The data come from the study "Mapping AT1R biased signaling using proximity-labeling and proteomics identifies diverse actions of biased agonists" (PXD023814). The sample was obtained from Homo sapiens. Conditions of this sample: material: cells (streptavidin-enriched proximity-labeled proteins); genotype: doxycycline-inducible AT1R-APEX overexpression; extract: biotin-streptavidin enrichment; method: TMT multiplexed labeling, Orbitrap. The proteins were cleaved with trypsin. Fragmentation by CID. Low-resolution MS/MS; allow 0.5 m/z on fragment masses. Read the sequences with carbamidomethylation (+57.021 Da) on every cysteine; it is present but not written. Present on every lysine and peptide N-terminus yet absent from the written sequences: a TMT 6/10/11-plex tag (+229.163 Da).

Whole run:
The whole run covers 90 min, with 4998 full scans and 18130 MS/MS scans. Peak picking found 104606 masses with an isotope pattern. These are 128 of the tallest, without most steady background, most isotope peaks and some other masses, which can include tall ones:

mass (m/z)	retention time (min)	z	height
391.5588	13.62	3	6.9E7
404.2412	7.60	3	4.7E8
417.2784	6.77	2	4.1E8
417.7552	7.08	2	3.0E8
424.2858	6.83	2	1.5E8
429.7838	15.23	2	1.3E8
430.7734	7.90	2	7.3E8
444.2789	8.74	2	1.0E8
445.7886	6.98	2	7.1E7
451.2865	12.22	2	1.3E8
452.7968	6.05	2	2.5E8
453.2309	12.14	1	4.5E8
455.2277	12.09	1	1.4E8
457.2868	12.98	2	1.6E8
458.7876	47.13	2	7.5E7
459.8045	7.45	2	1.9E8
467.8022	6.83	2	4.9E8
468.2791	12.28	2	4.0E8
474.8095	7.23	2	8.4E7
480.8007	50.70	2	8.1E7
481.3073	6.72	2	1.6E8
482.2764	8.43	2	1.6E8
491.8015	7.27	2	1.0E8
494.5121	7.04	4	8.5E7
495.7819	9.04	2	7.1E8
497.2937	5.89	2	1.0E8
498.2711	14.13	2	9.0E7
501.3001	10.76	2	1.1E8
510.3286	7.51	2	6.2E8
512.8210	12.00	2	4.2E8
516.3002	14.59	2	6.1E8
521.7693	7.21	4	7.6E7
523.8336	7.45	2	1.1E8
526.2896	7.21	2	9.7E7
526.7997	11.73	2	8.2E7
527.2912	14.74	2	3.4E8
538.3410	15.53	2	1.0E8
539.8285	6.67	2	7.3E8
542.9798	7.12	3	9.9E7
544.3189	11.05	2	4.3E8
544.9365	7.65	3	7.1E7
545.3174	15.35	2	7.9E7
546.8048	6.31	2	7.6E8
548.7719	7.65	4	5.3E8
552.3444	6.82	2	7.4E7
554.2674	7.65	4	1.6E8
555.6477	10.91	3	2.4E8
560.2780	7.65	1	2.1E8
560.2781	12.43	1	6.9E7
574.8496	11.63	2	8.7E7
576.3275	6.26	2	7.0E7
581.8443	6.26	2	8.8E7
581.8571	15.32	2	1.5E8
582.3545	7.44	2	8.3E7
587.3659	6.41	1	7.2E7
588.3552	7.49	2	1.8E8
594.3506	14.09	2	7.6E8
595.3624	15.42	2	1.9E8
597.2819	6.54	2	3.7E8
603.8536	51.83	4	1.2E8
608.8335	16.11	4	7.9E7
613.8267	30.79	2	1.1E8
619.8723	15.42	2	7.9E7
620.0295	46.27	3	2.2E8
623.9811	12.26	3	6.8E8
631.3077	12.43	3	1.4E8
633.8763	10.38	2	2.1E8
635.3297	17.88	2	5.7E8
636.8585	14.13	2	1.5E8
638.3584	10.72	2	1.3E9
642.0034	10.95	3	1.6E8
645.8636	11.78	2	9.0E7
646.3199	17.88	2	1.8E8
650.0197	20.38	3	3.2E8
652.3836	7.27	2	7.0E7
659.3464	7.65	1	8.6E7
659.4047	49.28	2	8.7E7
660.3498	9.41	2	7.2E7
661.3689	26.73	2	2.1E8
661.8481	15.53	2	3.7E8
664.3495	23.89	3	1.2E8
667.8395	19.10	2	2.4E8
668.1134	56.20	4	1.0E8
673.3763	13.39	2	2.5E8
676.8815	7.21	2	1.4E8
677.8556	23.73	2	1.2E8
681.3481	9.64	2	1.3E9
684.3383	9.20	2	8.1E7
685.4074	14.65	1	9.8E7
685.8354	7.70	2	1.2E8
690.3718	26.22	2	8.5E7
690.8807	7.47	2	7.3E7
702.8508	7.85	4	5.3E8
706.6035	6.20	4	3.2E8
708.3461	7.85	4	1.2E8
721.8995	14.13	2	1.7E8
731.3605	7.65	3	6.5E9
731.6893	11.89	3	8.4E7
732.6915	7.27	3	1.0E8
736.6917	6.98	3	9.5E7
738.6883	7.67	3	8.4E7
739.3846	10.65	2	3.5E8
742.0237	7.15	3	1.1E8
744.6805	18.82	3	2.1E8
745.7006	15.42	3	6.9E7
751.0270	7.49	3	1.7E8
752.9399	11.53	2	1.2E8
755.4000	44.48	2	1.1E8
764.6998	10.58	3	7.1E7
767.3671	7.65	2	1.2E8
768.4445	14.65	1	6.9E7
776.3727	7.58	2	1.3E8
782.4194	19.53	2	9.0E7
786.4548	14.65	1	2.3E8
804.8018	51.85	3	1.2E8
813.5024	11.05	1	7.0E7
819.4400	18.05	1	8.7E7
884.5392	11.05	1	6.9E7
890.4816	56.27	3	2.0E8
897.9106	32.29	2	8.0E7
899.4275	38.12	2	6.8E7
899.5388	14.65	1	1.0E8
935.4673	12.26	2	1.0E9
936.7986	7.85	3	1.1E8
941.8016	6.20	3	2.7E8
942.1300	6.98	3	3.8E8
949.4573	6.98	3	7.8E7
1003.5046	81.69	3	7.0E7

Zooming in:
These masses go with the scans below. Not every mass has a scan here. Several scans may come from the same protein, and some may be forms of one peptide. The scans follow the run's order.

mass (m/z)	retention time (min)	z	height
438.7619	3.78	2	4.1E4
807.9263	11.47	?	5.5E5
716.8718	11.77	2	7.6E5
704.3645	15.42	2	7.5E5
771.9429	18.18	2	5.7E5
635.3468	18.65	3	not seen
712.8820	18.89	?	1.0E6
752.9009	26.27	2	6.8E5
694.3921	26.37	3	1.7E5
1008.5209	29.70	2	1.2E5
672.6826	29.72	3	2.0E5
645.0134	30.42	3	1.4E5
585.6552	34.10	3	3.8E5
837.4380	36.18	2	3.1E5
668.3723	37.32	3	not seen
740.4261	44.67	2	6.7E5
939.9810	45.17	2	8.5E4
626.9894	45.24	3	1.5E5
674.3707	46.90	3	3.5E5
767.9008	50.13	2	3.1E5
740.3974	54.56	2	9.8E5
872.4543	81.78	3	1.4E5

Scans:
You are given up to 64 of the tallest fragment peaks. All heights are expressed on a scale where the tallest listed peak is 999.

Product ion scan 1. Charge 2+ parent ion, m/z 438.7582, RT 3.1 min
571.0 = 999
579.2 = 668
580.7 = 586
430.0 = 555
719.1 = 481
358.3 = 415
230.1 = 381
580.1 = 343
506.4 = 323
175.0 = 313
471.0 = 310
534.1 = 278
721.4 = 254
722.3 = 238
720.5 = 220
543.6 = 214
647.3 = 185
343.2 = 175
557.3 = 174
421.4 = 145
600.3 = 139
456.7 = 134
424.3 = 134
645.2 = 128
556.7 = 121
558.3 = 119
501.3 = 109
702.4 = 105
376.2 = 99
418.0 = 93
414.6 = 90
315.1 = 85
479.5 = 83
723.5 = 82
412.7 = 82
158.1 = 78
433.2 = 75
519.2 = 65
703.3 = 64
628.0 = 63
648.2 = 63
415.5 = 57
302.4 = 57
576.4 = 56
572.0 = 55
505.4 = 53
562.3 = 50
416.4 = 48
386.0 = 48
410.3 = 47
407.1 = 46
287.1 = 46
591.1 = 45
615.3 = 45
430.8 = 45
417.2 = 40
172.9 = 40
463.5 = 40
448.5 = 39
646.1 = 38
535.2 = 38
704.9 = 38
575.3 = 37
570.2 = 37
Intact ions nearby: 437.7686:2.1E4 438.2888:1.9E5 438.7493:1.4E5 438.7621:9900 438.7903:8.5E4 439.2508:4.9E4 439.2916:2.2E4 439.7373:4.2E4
First choice: LAGSSGR
Est. probability: 0.95
Other candidates: n/a
Fragment matches:
y1 175.0
a1 315.1
b1 343.2
a2 386.0
parent-H2O^2 430.0
b3 471.0
y6 534.1
y6 iso1 535.2
b5 645.2
b5 iso1 646.1
b6 702.4

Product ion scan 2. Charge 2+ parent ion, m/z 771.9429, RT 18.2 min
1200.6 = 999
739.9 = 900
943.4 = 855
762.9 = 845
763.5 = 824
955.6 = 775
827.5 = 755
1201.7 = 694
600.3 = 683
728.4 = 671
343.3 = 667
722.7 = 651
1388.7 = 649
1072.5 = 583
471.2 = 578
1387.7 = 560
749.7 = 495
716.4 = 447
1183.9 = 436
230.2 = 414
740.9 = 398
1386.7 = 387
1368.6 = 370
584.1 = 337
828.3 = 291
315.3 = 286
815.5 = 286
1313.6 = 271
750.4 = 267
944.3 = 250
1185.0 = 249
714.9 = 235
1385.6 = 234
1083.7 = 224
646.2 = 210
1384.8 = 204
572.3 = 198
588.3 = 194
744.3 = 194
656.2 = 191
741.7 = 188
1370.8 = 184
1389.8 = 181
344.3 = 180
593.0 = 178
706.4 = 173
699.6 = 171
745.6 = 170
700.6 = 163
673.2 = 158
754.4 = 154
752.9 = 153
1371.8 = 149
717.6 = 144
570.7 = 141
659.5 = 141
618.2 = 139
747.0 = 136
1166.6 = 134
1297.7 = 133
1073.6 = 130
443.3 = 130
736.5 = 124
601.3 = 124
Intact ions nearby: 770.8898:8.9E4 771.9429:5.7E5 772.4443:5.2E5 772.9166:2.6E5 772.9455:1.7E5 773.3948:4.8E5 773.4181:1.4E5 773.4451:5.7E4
First choice: IQEQVQQTLAR
Est. probability: 0.99
Other candidates: n/a
Fragment matches:
a1 315.3
b1 343.3
a2 443.3
b2 471.2
a3 572.3
y5 588.3
b3 600.3
b3 iso1 601.3
y6 716.4
y6 iso1 717.6
b4 728.4
parent-H2O^2 762.9
y7 815.5
b5 827.5
b5 iso1 828.3
y8 943.4
y8 iso1 944.3
b6 955.6
y9 1072.5
y9 iso1 1073.6
b7 1083.7
b8-H2O 1166.6
y10 1200.6
y10 iso1 1201.7
b9 1297.7
b10 1368.6

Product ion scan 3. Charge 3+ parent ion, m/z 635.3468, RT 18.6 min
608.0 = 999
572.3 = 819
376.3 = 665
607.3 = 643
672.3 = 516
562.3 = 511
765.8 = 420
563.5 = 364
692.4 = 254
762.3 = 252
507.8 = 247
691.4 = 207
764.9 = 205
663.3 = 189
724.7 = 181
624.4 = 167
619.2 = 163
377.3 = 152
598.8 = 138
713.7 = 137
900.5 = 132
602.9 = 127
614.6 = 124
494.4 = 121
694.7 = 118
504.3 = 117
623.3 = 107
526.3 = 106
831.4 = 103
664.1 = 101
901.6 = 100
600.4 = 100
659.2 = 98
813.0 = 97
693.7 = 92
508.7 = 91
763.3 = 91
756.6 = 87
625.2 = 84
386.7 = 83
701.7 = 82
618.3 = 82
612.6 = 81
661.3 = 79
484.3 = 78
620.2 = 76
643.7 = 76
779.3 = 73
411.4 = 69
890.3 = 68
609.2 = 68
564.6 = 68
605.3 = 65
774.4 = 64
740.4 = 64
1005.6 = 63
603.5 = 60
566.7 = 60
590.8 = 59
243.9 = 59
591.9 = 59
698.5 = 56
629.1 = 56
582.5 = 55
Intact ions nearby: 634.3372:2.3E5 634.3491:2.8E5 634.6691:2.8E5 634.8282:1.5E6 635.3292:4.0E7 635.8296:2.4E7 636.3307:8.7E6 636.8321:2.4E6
First choice: QATELQNQAEWK
Est. probability: 0.99
Other candidates: n/a
Fragment matches:
y1 376.3
y1 iso1 377.3
b7^2 507.8
y2 562.3
y7^2 566.7
b8^2 572.3
b9^2 607.3
y8^2 623.3
b4 659.2
b10^2 672.3
y3 691.4
y4 762.3
y4 iso1 763.3
b11^2 or y11-H2O^2 764.9
b6 900.5

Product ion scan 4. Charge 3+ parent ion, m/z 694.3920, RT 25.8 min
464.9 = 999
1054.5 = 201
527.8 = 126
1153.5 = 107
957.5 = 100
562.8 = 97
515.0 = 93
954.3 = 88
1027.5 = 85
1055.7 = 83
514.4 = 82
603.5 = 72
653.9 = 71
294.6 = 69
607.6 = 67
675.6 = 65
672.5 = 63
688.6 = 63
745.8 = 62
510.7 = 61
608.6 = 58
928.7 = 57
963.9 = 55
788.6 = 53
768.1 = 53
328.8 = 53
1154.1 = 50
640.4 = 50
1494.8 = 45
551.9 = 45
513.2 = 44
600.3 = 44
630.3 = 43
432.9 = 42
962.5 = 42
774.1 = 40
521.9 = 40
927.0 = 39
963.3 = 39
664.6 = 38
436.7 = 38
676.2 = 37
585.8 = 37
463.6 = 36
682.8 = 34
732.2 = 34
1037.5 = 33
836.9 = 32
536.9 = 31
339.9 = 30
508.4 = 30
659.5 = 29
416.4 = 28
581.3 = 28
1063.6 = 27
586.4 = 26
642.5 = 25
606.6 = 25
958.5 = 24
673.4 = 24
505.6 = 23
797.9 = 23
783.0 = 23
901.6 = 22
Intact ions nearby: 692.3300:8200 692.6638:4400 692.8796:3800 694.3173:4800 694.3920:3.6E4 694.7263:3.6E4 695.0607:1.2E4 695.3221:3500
First choice: KPEDVPPEILSNER
Est. probability: 0.99
Other candidates: n/a
Fragment matches:
b4^2 464.9
b5^2 514.4
y9^2 527.8
b6^2 562.8
y5-H2O 600.3
b4 928.7
b13^2 954.3
y8 957.5
y8 iso1 958.5
b5 1027.5
y9 1054.5
y9 iso1 1055.7
y10 1153.5
y13 1494.8

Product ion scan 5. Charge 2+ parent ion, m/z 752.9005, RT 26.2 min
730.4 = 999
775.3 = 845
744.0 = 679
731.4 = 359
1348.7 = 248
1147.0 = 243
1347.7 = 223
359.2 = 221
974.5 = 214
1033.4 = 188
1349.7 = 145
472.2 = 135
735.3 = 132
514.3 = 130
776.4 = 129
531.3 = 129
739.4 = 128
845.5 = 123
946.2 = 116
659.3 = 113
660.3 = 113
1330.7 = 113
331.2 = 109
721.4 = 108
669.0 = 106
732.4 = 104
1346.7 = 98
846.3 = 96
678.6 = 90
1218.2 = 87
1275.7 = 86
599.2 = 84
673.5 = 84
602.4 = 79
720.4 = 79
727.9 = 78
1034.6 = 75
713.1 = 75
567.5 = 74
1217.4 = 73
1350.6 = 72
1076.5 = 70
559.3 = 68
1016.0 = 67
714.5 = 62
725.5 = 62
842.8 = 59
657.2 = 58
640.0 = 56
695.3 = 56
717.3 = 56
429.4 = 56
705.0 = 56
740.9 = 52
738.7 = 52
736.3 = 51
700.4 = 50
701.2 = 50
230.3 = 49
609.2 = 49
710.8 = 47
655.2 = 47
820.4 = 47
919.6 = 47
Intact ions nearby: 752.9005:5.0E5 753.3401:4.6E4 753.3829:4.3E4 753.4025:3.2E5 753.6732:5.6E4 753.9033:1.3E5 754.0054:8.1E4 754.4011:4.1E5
First choice: ELSTDAQWGIR
Est. probability: 0.99
Other candidates: n/a
Fragment matches:
a1 331.2
b1 359.2
b2 472.2
y4-NH3 514.3
y4 or a3 531.3
b3 559.3
y5 659.3
b4 660.3
y6 730.4
y6 iso1 731.4
parent-H2O^2 744.0
b5 775.3
b5 iso1 776.4
y7 845.5
b7 974.5
y9 1033.4
b10 1330.7

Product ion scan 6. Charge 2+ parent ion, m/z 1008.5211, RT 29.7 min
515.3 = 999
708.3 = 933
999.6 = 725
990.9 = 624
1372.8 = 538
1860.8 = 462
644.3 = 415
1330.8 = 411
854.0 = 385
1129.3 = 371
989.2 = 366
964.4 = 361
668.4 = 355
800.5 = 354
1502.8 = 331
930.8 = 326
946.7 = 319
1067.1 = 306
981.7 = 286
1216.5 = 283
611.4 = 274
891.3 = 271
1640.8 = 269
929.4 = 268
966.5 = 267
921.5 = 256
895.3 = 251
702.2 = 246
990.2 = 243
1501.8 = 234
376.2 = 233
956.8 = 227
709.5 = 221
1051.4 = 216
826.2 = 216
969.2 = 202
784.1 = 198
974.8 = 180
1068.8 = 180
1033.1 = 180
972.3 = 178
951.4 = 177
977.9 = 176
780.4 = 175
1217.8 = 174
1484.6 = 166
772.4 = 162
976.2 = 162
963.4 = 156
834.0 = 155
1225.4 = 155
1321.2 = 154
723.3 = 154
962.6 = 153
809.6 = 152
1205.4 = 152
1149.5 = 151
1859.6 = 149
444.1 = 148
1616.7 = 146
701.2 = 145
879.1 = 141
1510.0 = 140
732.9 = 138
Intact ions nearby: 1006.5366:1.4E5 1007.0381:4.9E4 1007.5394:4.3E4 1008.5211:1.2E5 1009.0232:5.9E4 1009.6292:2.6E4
First choice: GLDEGVSCTSIYEK
Est. probability: 0.99
Other candidates: n/a
Fragment matches:
y1 376.2
b3 515.3
b4 644.3
y3 668.4
b5 701.2
a6 772.4
b6 800.5
y6-H2O 951.4
parent-H2O^2 999.6
y7 1129.3
y8 1216.5
b11-H2O 1330.8
y10 1372.8
y11 1501.8
y12 1616.7
b13 1640.8

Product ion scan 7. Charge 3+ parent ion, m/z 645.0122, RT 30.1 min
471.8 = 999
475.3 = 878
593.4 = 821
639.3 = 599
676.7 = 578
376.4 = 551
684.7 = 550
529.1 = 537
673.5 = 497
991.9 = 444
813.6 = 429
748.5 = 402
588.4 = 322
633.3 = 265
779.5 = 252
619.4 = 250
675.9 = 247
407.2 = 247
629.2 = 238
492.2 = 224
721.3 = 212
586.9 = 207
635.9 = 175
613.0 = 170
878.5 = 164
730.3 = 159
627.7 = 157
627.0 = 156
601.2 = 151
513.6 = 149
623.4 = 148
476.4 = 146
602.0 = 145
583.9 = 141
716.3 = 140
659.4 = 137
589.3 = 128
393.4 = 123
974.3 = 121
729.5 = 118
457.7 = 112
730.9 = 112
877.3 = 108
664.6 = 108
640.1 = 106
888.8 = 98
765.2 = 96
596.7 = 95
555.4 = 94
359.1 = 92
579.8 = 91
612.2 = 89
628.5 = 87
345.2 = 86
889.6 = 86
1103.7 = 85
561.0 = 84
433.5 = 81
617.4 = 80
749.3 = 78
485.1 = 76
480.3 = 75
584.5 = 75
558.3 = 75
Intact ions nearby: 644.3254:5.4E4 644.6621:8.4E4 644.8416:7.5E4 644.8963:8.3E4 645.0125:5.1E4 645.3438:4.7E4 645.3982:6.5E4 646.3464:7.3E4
First choice: EGLFHENECIVK
Est. probability: 0.99
Other candidates: n/a
Fragment matches:
y1 376.4
b5^2 407.2
b6^2 471.8
y2 475.3
y2 iso1 476.4
b7^2 529.1
y7^2 561.0
b8-H2O^2 584.5
y3 588.4
y3 iso1 589.3
b8^2 593.4
parent-H2O^3 639.3
b9^2 673.5
y4 748.5
y4 iso1 749.3
b5 813.6
y5 877.3

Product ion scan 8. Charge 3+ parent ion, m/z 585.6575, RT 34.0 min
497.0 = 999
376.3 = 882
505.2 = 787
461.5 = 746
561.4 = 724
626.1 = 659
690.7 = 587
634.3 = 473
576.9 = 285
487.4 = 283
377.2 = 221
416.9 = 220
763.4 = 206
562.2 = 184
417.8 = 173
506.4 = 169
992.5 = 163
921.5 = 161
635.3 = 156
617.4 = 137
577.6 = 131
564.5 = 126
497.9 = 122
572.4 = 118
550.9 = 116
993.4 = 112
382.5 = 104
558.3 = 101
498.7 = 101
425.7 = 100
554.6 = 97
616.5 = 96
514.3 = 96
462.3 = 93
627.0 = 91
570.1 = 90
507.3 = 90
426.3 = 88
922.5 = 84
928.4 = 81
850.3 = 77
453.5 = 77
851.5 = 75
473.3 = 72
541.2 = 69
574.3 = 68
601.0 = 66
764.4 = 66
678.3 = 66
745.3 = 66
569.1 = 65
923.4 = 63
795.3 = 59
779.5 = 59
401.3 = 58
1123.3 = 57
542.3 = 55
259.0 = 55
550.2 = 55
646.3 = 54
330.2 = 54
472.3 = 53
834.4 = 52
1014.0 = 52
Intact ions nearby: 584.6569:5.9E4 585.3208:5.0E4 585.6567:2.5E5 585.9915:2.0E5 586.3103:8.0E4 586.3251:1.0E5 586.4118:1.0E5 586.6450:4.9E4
First choice: SFTLTAAAEEEK
Est. probability: 0.99
Other candidates: n/a
Fragment matches:
y1 376.3
y1 iso1 377.2
b6-H2O^2 416.9
b6^2 425.7
b7^2 461.5
b8^2 497.0
y2 505.2
y2 iso1 506.4
b9^2 561.4
b10^2 626.1
y3 634.3
y3 iso1 635.3
y10^2 646.3
b4 678.3
b11^2 690.7
y4-H2O 745.3
y4 763.4
y4 iso1 764.4
b5 779.5
y5 834.4
b6 850.3
b7 921.5
b7 iso1 922.5
b8 992.5
b8 iso1 993.4

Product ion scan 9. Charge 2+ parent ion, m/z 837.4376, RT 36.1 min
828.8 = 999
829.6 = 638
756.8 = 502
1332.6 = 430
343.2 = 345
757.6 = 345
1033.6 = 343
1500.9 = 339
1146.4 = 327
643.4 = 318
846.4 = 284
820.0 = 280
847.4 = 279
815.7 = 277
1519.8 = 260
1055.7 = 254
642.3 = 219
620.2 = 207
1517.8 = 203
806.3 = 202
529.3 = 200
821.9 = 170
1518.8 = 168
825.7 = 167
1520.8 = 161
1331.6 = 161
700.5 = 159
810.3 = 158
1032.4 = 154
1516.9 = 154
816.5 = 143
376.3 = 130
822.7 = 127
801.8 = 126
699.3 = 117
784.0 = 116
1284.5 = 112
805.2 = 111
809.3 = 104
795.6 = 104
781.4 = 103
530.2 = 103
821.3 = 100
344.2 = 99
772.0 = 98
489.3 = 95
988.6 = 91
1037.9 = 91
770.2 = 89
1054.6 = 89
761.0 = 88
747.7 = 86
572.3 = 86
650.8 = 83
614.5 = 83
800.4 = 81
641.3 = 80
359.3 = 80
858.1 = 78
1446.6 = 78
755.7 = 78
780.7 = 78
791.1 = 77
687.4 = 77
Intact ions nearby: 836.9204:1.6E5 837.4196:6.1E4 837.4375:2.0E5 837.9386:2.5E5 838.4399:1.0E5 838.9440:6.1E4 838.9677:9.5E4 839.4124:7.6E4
First choice: LWLGEPEGTATDR
Est. probability: 0.99
Other candidates: n/a
Fragment matches:
b1 343.2
b2 529.3
a3 614.5
y6 620.2
b3 642.3
b4 699.3
a5 800.4
parent-H2O^2 828.8
y8 846.4
y10 1032.4
b7 1054.6
y12 1331.6

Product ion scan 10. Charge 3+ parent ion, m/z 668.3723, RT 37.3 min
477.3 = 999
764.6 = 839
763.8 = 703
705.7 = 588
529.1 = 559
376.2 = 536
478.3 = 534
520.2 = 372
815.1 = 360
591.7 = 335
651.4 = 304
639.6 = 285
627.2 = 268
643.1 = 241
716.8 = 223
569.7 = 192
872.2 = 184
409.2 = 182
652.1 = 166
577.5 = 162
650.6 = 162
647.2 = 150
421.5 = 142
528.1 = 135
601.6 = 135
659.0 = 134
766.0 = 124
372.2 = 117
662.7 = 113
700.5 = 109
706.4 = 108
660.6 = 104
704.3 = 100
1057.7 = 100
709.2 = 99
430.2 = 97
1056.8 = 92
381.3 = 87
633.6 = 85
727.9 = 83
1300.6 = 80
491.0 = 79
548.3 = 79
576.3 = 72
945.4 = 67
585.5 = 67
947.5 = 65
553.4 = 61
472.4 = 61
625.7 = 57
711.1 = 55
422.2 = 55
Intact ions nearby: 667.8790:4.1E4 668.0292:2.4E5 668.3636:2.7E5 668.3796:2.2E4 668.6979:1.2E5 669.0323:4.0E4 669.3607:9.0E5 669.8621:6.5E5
First choice: EVEIDQLNEQVTK
Est. probability: 0.95
Other candidates: n/a
Fragment matches:
y1 376.2
a2 430.2
b6^2 472.4
y2 477.3
b7^2 529.1
y3 576.3
b9^2 650.6
parent-H2O^3 662.7
y4 704.3
b10-H2O^2 705.7
y10^2 709.2
b11^2 763.8
y6 947.5

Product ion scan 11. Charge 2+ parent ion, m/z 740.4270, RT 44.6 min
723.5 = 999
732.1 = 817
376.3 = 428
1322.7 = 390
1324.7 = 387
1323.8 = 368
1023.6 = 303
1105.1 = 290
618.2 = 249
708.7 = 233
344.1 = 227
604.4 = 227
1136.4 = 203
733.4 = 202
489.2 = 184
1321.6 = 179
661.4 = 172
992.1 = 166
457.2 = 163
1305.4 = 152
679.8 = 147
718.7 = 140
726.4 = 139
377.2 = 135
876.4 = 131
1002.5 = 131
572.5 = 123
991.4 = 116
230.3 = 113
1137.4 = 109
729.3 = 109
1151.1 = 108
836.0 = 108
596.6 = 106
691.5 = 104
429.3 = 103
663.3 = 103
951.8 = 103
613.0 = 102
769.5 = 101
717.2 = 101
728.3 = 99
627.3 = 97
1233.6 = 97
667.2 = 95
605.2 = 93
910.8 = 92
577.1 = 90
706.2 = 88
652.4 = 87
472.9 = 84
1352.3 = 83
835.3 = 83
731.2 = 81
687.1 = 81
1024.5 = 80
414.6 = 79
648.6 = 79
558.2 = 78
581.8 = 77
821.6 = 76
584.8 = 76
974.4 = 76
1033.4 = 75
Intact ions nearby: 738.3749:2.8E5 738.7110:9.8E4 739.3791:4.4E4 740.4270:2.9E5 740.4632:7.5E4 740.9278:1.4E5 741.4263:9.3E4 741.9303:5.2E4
First choice: NLFEEELK
Est. probability: 0.99
Other candidates: n/a
Fragment matches:
b1 344.1
y1 376.3
y1 iso1 377.2
a2 429.3
b2 457.2
y2 489.2
b3 604.4
y3 618.2
y4-H2O 729.3
parent-H2O^2 731.2
b4 733.4
y5 876.4
b6-NH3 974.4
b6 991.4
y6 1023.6
y6 iso1 1024.5
y7 1136.4
y7 iso1 1137.4

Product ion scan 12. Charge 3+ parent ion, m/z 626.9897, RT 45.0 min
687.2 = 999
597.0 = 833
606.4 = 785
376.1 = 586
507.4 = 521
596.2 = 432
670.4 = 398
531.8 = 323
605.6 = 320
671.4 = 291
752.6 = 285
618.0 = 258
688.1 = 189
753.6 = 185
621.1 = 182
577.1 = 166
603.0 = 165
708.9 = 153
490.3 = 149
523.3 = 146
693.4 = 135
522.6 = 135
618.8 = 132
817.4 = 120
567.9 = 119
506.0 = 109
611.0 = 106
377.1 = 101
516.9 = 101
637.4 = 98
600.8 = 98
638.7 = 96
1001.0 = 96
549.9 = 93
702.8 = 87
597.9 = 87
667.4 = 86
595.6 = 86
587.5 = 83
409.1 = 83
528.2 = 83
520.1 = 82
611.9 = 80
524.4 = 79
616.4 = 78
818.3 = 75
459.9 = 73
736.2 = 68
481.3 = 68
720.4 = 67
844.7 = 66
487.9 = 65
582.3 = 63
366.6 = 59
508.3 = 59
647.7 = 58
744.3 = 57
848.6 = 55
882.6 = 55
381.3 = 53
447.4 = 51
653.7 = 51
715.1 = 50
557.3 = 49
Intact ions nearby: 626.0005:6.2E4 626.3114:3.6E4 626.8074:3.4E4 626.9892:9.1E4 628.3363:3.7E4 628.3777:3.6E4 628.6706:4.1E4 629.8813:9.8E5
First choice: DESTGEITFYMK
Est. probability: 0.99
Other candidates: n/a
Fragment matches:
y1 376.1
y1 iso1 377.1
y5^2 459.9
b7^2 481.3
y2-NH3 490.3
y2 507.4
y2 iso1 508.3
b8^2 531.8
b9-H2O^2 596.2
b9^2 605.6
parent-H2O^3 621.1
y3 670.4
b10^2 687.2
b11^2 752.6
y4 817.4
y4 iso1 818.3

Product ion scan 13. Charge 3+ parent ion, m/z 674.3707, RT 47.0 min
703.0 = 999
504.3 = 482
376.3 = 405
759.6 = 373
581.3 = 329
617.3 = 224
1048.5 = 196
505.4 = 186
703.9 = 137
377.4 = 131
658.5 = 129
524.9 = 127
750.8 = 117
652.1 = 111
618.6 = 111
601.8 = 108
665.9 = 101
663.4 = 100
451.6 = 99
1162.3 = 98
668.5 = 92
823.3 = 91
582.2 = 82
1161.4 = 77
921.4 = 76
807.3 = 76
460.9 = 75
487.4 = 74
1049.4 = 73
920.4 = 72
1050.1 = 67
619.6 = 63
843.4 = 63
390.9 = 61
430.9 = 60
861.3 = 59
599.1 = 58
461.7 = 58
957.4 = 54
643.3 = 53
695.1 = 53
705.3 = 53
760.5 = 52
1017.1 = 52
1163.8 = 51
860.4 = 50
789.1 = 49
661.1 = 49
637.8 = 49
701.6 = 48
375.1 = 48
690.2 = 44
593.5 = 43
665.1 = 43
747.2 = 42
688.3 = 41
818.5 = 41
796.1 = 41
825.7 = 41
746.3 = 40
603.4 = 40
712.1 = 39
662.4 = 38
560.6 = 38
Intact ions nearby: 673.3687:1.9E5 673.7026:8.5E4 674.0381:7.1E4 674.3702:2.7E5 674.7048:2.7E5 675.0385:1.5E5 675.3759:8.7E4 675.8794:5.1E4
First choice: SEEMTLQINELQK
Est. probability: 0.99
Other candidates: n/a
Fragment matches:
y1 376.3
y1 iso1 377.4
b6-H2O^2 451.6
y2 504.3
y2 iso1 505.4
b7^2 524.9
b8^2 581.3
y3 617.3
y9^2 658.5
parent-H2O^3 668.5
b4-H2O 688.3
b10^2 703.0
y4 746.3
b11^2 759.6
b5 807.3
b12^2 823.3
y5 860.4
b6 920.4
b7 1048.5
b7 iso1 1049.4

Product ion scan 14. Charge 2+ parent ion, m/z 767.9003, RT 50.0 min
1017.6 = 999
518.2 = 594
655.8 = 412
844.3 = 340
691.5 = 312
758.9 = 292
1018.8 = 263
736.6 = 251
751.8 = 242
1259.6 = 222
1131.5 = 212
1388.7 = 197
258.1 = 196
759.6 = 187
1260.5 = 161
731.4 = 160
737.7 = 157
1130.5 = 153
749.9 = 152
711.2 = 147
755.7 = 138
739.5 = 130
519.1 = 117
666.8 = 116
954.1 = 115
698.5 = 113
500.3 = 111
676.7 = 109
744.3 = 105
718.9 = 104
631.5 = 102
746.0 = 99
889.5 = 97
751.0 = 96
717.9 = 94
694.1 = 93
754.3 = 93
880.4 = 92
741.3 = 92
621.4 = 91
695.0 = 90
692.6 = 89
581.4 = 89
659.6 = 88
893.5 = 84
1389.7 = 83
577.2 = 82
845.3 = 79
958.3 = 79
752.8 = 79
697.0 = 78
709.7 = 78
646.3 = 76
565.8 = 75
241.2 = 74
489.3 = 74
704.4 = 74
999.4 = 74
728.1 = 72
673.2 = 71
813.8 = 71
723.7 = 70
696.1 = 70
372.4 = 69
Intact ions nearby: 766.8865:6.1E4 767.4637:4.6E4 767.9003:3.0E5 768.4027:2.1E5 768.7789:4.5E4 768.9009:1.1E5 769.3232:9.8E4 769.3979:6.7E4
First choice: LSFNPTQLEEQ
Est. probability: 0.99
Other candidates: n/a
Fragment matches:
y2-H2O 258.1
y4 518.2
y4 iso1 519.1
b3 577.2
y5 646.3
b4-H2O 673.2
b4 691.5
b4 iso1 692.6
parent-H2O^2 758.9
y7 844.3
y7 iso1 845.3
b6 889.5
y8 958.3
b7-H2O 999.4
b7 1017.6
b7 iso1 1018.8
b8 1130.5
b9 1259.6
b9 iso1 1260.5
b10 1388.7
b10 iso1 1389.7

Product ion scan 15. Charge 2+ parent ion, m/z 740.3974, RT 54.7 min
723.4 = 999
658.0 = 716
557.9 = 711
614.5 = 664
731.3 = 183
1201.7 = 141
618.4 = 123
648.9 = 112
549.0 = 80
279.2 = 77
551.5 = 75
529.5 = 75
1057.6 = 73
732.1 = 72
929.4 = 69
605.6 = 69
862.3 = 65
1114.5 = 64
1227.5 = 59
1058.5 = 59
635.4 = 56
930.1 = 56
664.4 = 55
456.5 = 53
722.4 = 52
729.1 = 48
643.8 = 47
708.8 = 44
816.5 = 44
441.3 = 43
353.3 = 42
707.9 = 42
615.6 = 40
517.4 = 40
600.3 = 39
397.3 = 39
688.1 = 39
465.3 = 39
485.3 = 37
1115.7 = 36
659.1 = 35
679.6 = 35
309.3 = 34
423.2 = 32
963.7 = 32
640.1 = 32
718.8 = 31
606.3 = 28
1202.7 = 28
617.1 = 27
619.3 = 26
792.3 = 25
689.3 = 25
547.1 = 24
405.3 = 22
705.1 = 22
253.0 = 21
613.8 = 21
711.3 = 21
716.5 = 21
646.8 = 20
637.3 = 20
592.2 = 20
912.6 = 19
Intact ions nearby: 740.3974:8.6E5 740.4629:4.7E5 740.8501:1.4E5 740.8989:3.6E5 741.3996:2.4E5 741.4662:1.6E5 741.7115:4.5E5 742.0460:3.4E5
First choice: ASETPTLQGLSF
Est. probability: 0.90
Other candidates: n/a
Fragment matches:
y2 253.0
y4-H2O 405.3
y4 423.2
b3 517.4
b4-H2O 600.3
b4 618.4
b4 iso1 619.3
y6 664.4
parent-H2O^2 731.3
b6 816.5
y8 862.3
b7 929.4
b8 1057.6
b8 iso1 1058.5
b9 1114.5
b9 iso1 1115.7

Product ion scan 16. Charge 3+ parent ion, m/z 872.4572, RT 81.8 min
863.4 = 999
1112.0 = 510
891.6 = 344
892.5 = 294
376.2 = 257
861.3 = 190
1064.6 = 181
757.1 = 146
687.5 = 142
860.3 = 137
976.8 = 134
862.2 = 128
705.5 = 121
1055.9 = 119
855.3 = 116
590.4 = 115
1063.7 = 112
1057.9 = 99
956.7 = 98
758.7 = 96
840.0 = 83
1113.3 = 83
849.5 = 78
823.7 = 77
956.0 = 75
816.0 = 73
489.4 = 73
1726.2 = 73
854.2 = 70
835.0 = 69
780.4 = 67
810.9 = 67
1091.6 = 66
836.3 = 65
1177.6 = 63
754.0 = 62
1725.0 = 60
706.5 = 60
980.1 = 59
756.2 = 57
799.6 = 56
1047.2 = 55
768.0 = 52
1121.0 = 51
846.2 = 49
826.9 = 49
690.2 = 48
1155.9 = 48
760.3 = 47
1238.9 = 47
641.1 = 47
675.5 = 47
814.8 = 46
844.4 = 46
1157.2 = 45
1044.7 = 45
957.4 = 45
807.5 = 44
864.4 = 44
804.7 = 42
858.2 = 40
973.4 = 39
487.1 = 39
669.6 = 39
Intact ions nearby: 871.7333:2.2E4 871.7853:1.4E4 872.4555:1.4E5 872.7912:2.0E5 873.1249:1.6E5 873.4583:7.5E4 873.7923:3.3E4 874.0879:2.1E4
First choice: LLLAGYDDFNCNVWDTLK
Est. probability: 0.90
Other candidates: n/a
Fragment matches:
y1 376.2
y2 489.4
y3 590.4
y4-H2O 687.5
y9^2 690.2
y4 705.5
y4 iso1 706.5
b6 860.3
b13^2 863.4
y5 891.6
b14^2 956.0
b16^2 1063.7
b17-H2O^2 1112.0
b13 1725.0
b13 iso1 1726.2

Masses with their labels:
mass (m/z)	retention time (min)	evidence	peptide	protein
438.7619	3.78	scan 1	LAGSSGR	PKP2
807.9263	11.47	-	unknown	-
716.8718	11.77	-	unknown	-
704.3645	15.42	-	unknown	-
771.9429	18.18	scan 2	IQEQVQQTLAR	PKP2
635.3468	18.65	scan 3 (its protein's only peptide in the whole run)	QATELQNQAEWK	WDR91 (rests on one peptide)
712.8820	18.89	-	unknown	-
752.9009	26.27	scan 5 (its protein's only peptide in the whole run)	ELSTDAQWGIR	KNTC1 (rests on one peptide)
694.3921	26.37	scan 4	KPEDVPPEILSNER	AKAP9
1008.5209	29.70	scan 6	GLDEGVSCTSIYEK	ATP13A3
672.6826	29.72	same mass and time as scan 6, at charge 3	GLDEGVSCTSIYEK	ATP13A3
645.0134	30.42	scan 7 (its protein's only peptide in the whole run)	EGLFHENECIVK	PARD3B (or a close relative) (rests on one peptide)
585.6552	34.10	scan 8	SFTLTAAAEEEK	AKAP12
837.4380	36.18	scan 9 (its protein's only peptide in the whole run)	LWLGEPEGTATDR	PEX5 (rests on one peptide)
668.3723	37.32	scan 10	EVEIDQLNEQVTK	AKAP9
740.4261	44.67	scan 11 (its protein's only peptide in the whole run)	NLFEEELK	HMMR (rests on one peptide)
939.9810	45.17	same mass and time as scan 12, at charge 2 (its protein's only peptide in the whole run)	DESTGEITFYMK	ATP9A (rests on one peptide)
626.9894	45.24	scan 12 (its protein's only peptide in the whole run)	DESTGEITFYMK	ATP9A (rests on one peptide)
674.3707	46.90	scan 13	SEEMTLQINELQK	AKAP9
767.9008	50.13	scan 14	LSFNPTQLEEQ	LGB of Bos taurus, a contaminant
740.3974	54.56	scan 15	ASETPTLQGLSF	ABCC4
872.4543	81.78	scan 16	LLLAGYDDFNCNVWDTLK	GNB4

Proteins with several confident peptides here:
- Scans 1 and 2: 2 peptides of Plakophilin-2 (PKP2, Q99959). These scans cover residues 40-46 and 56-66 of its 881 residues.
- Scans 4, 10 and 13: 3 peptides of A-kinase anchor protein 9 (AKAP9, Q99996). These scans cover residues 714-726, 1708-1721 and 2291-2303 of its 3907 residues.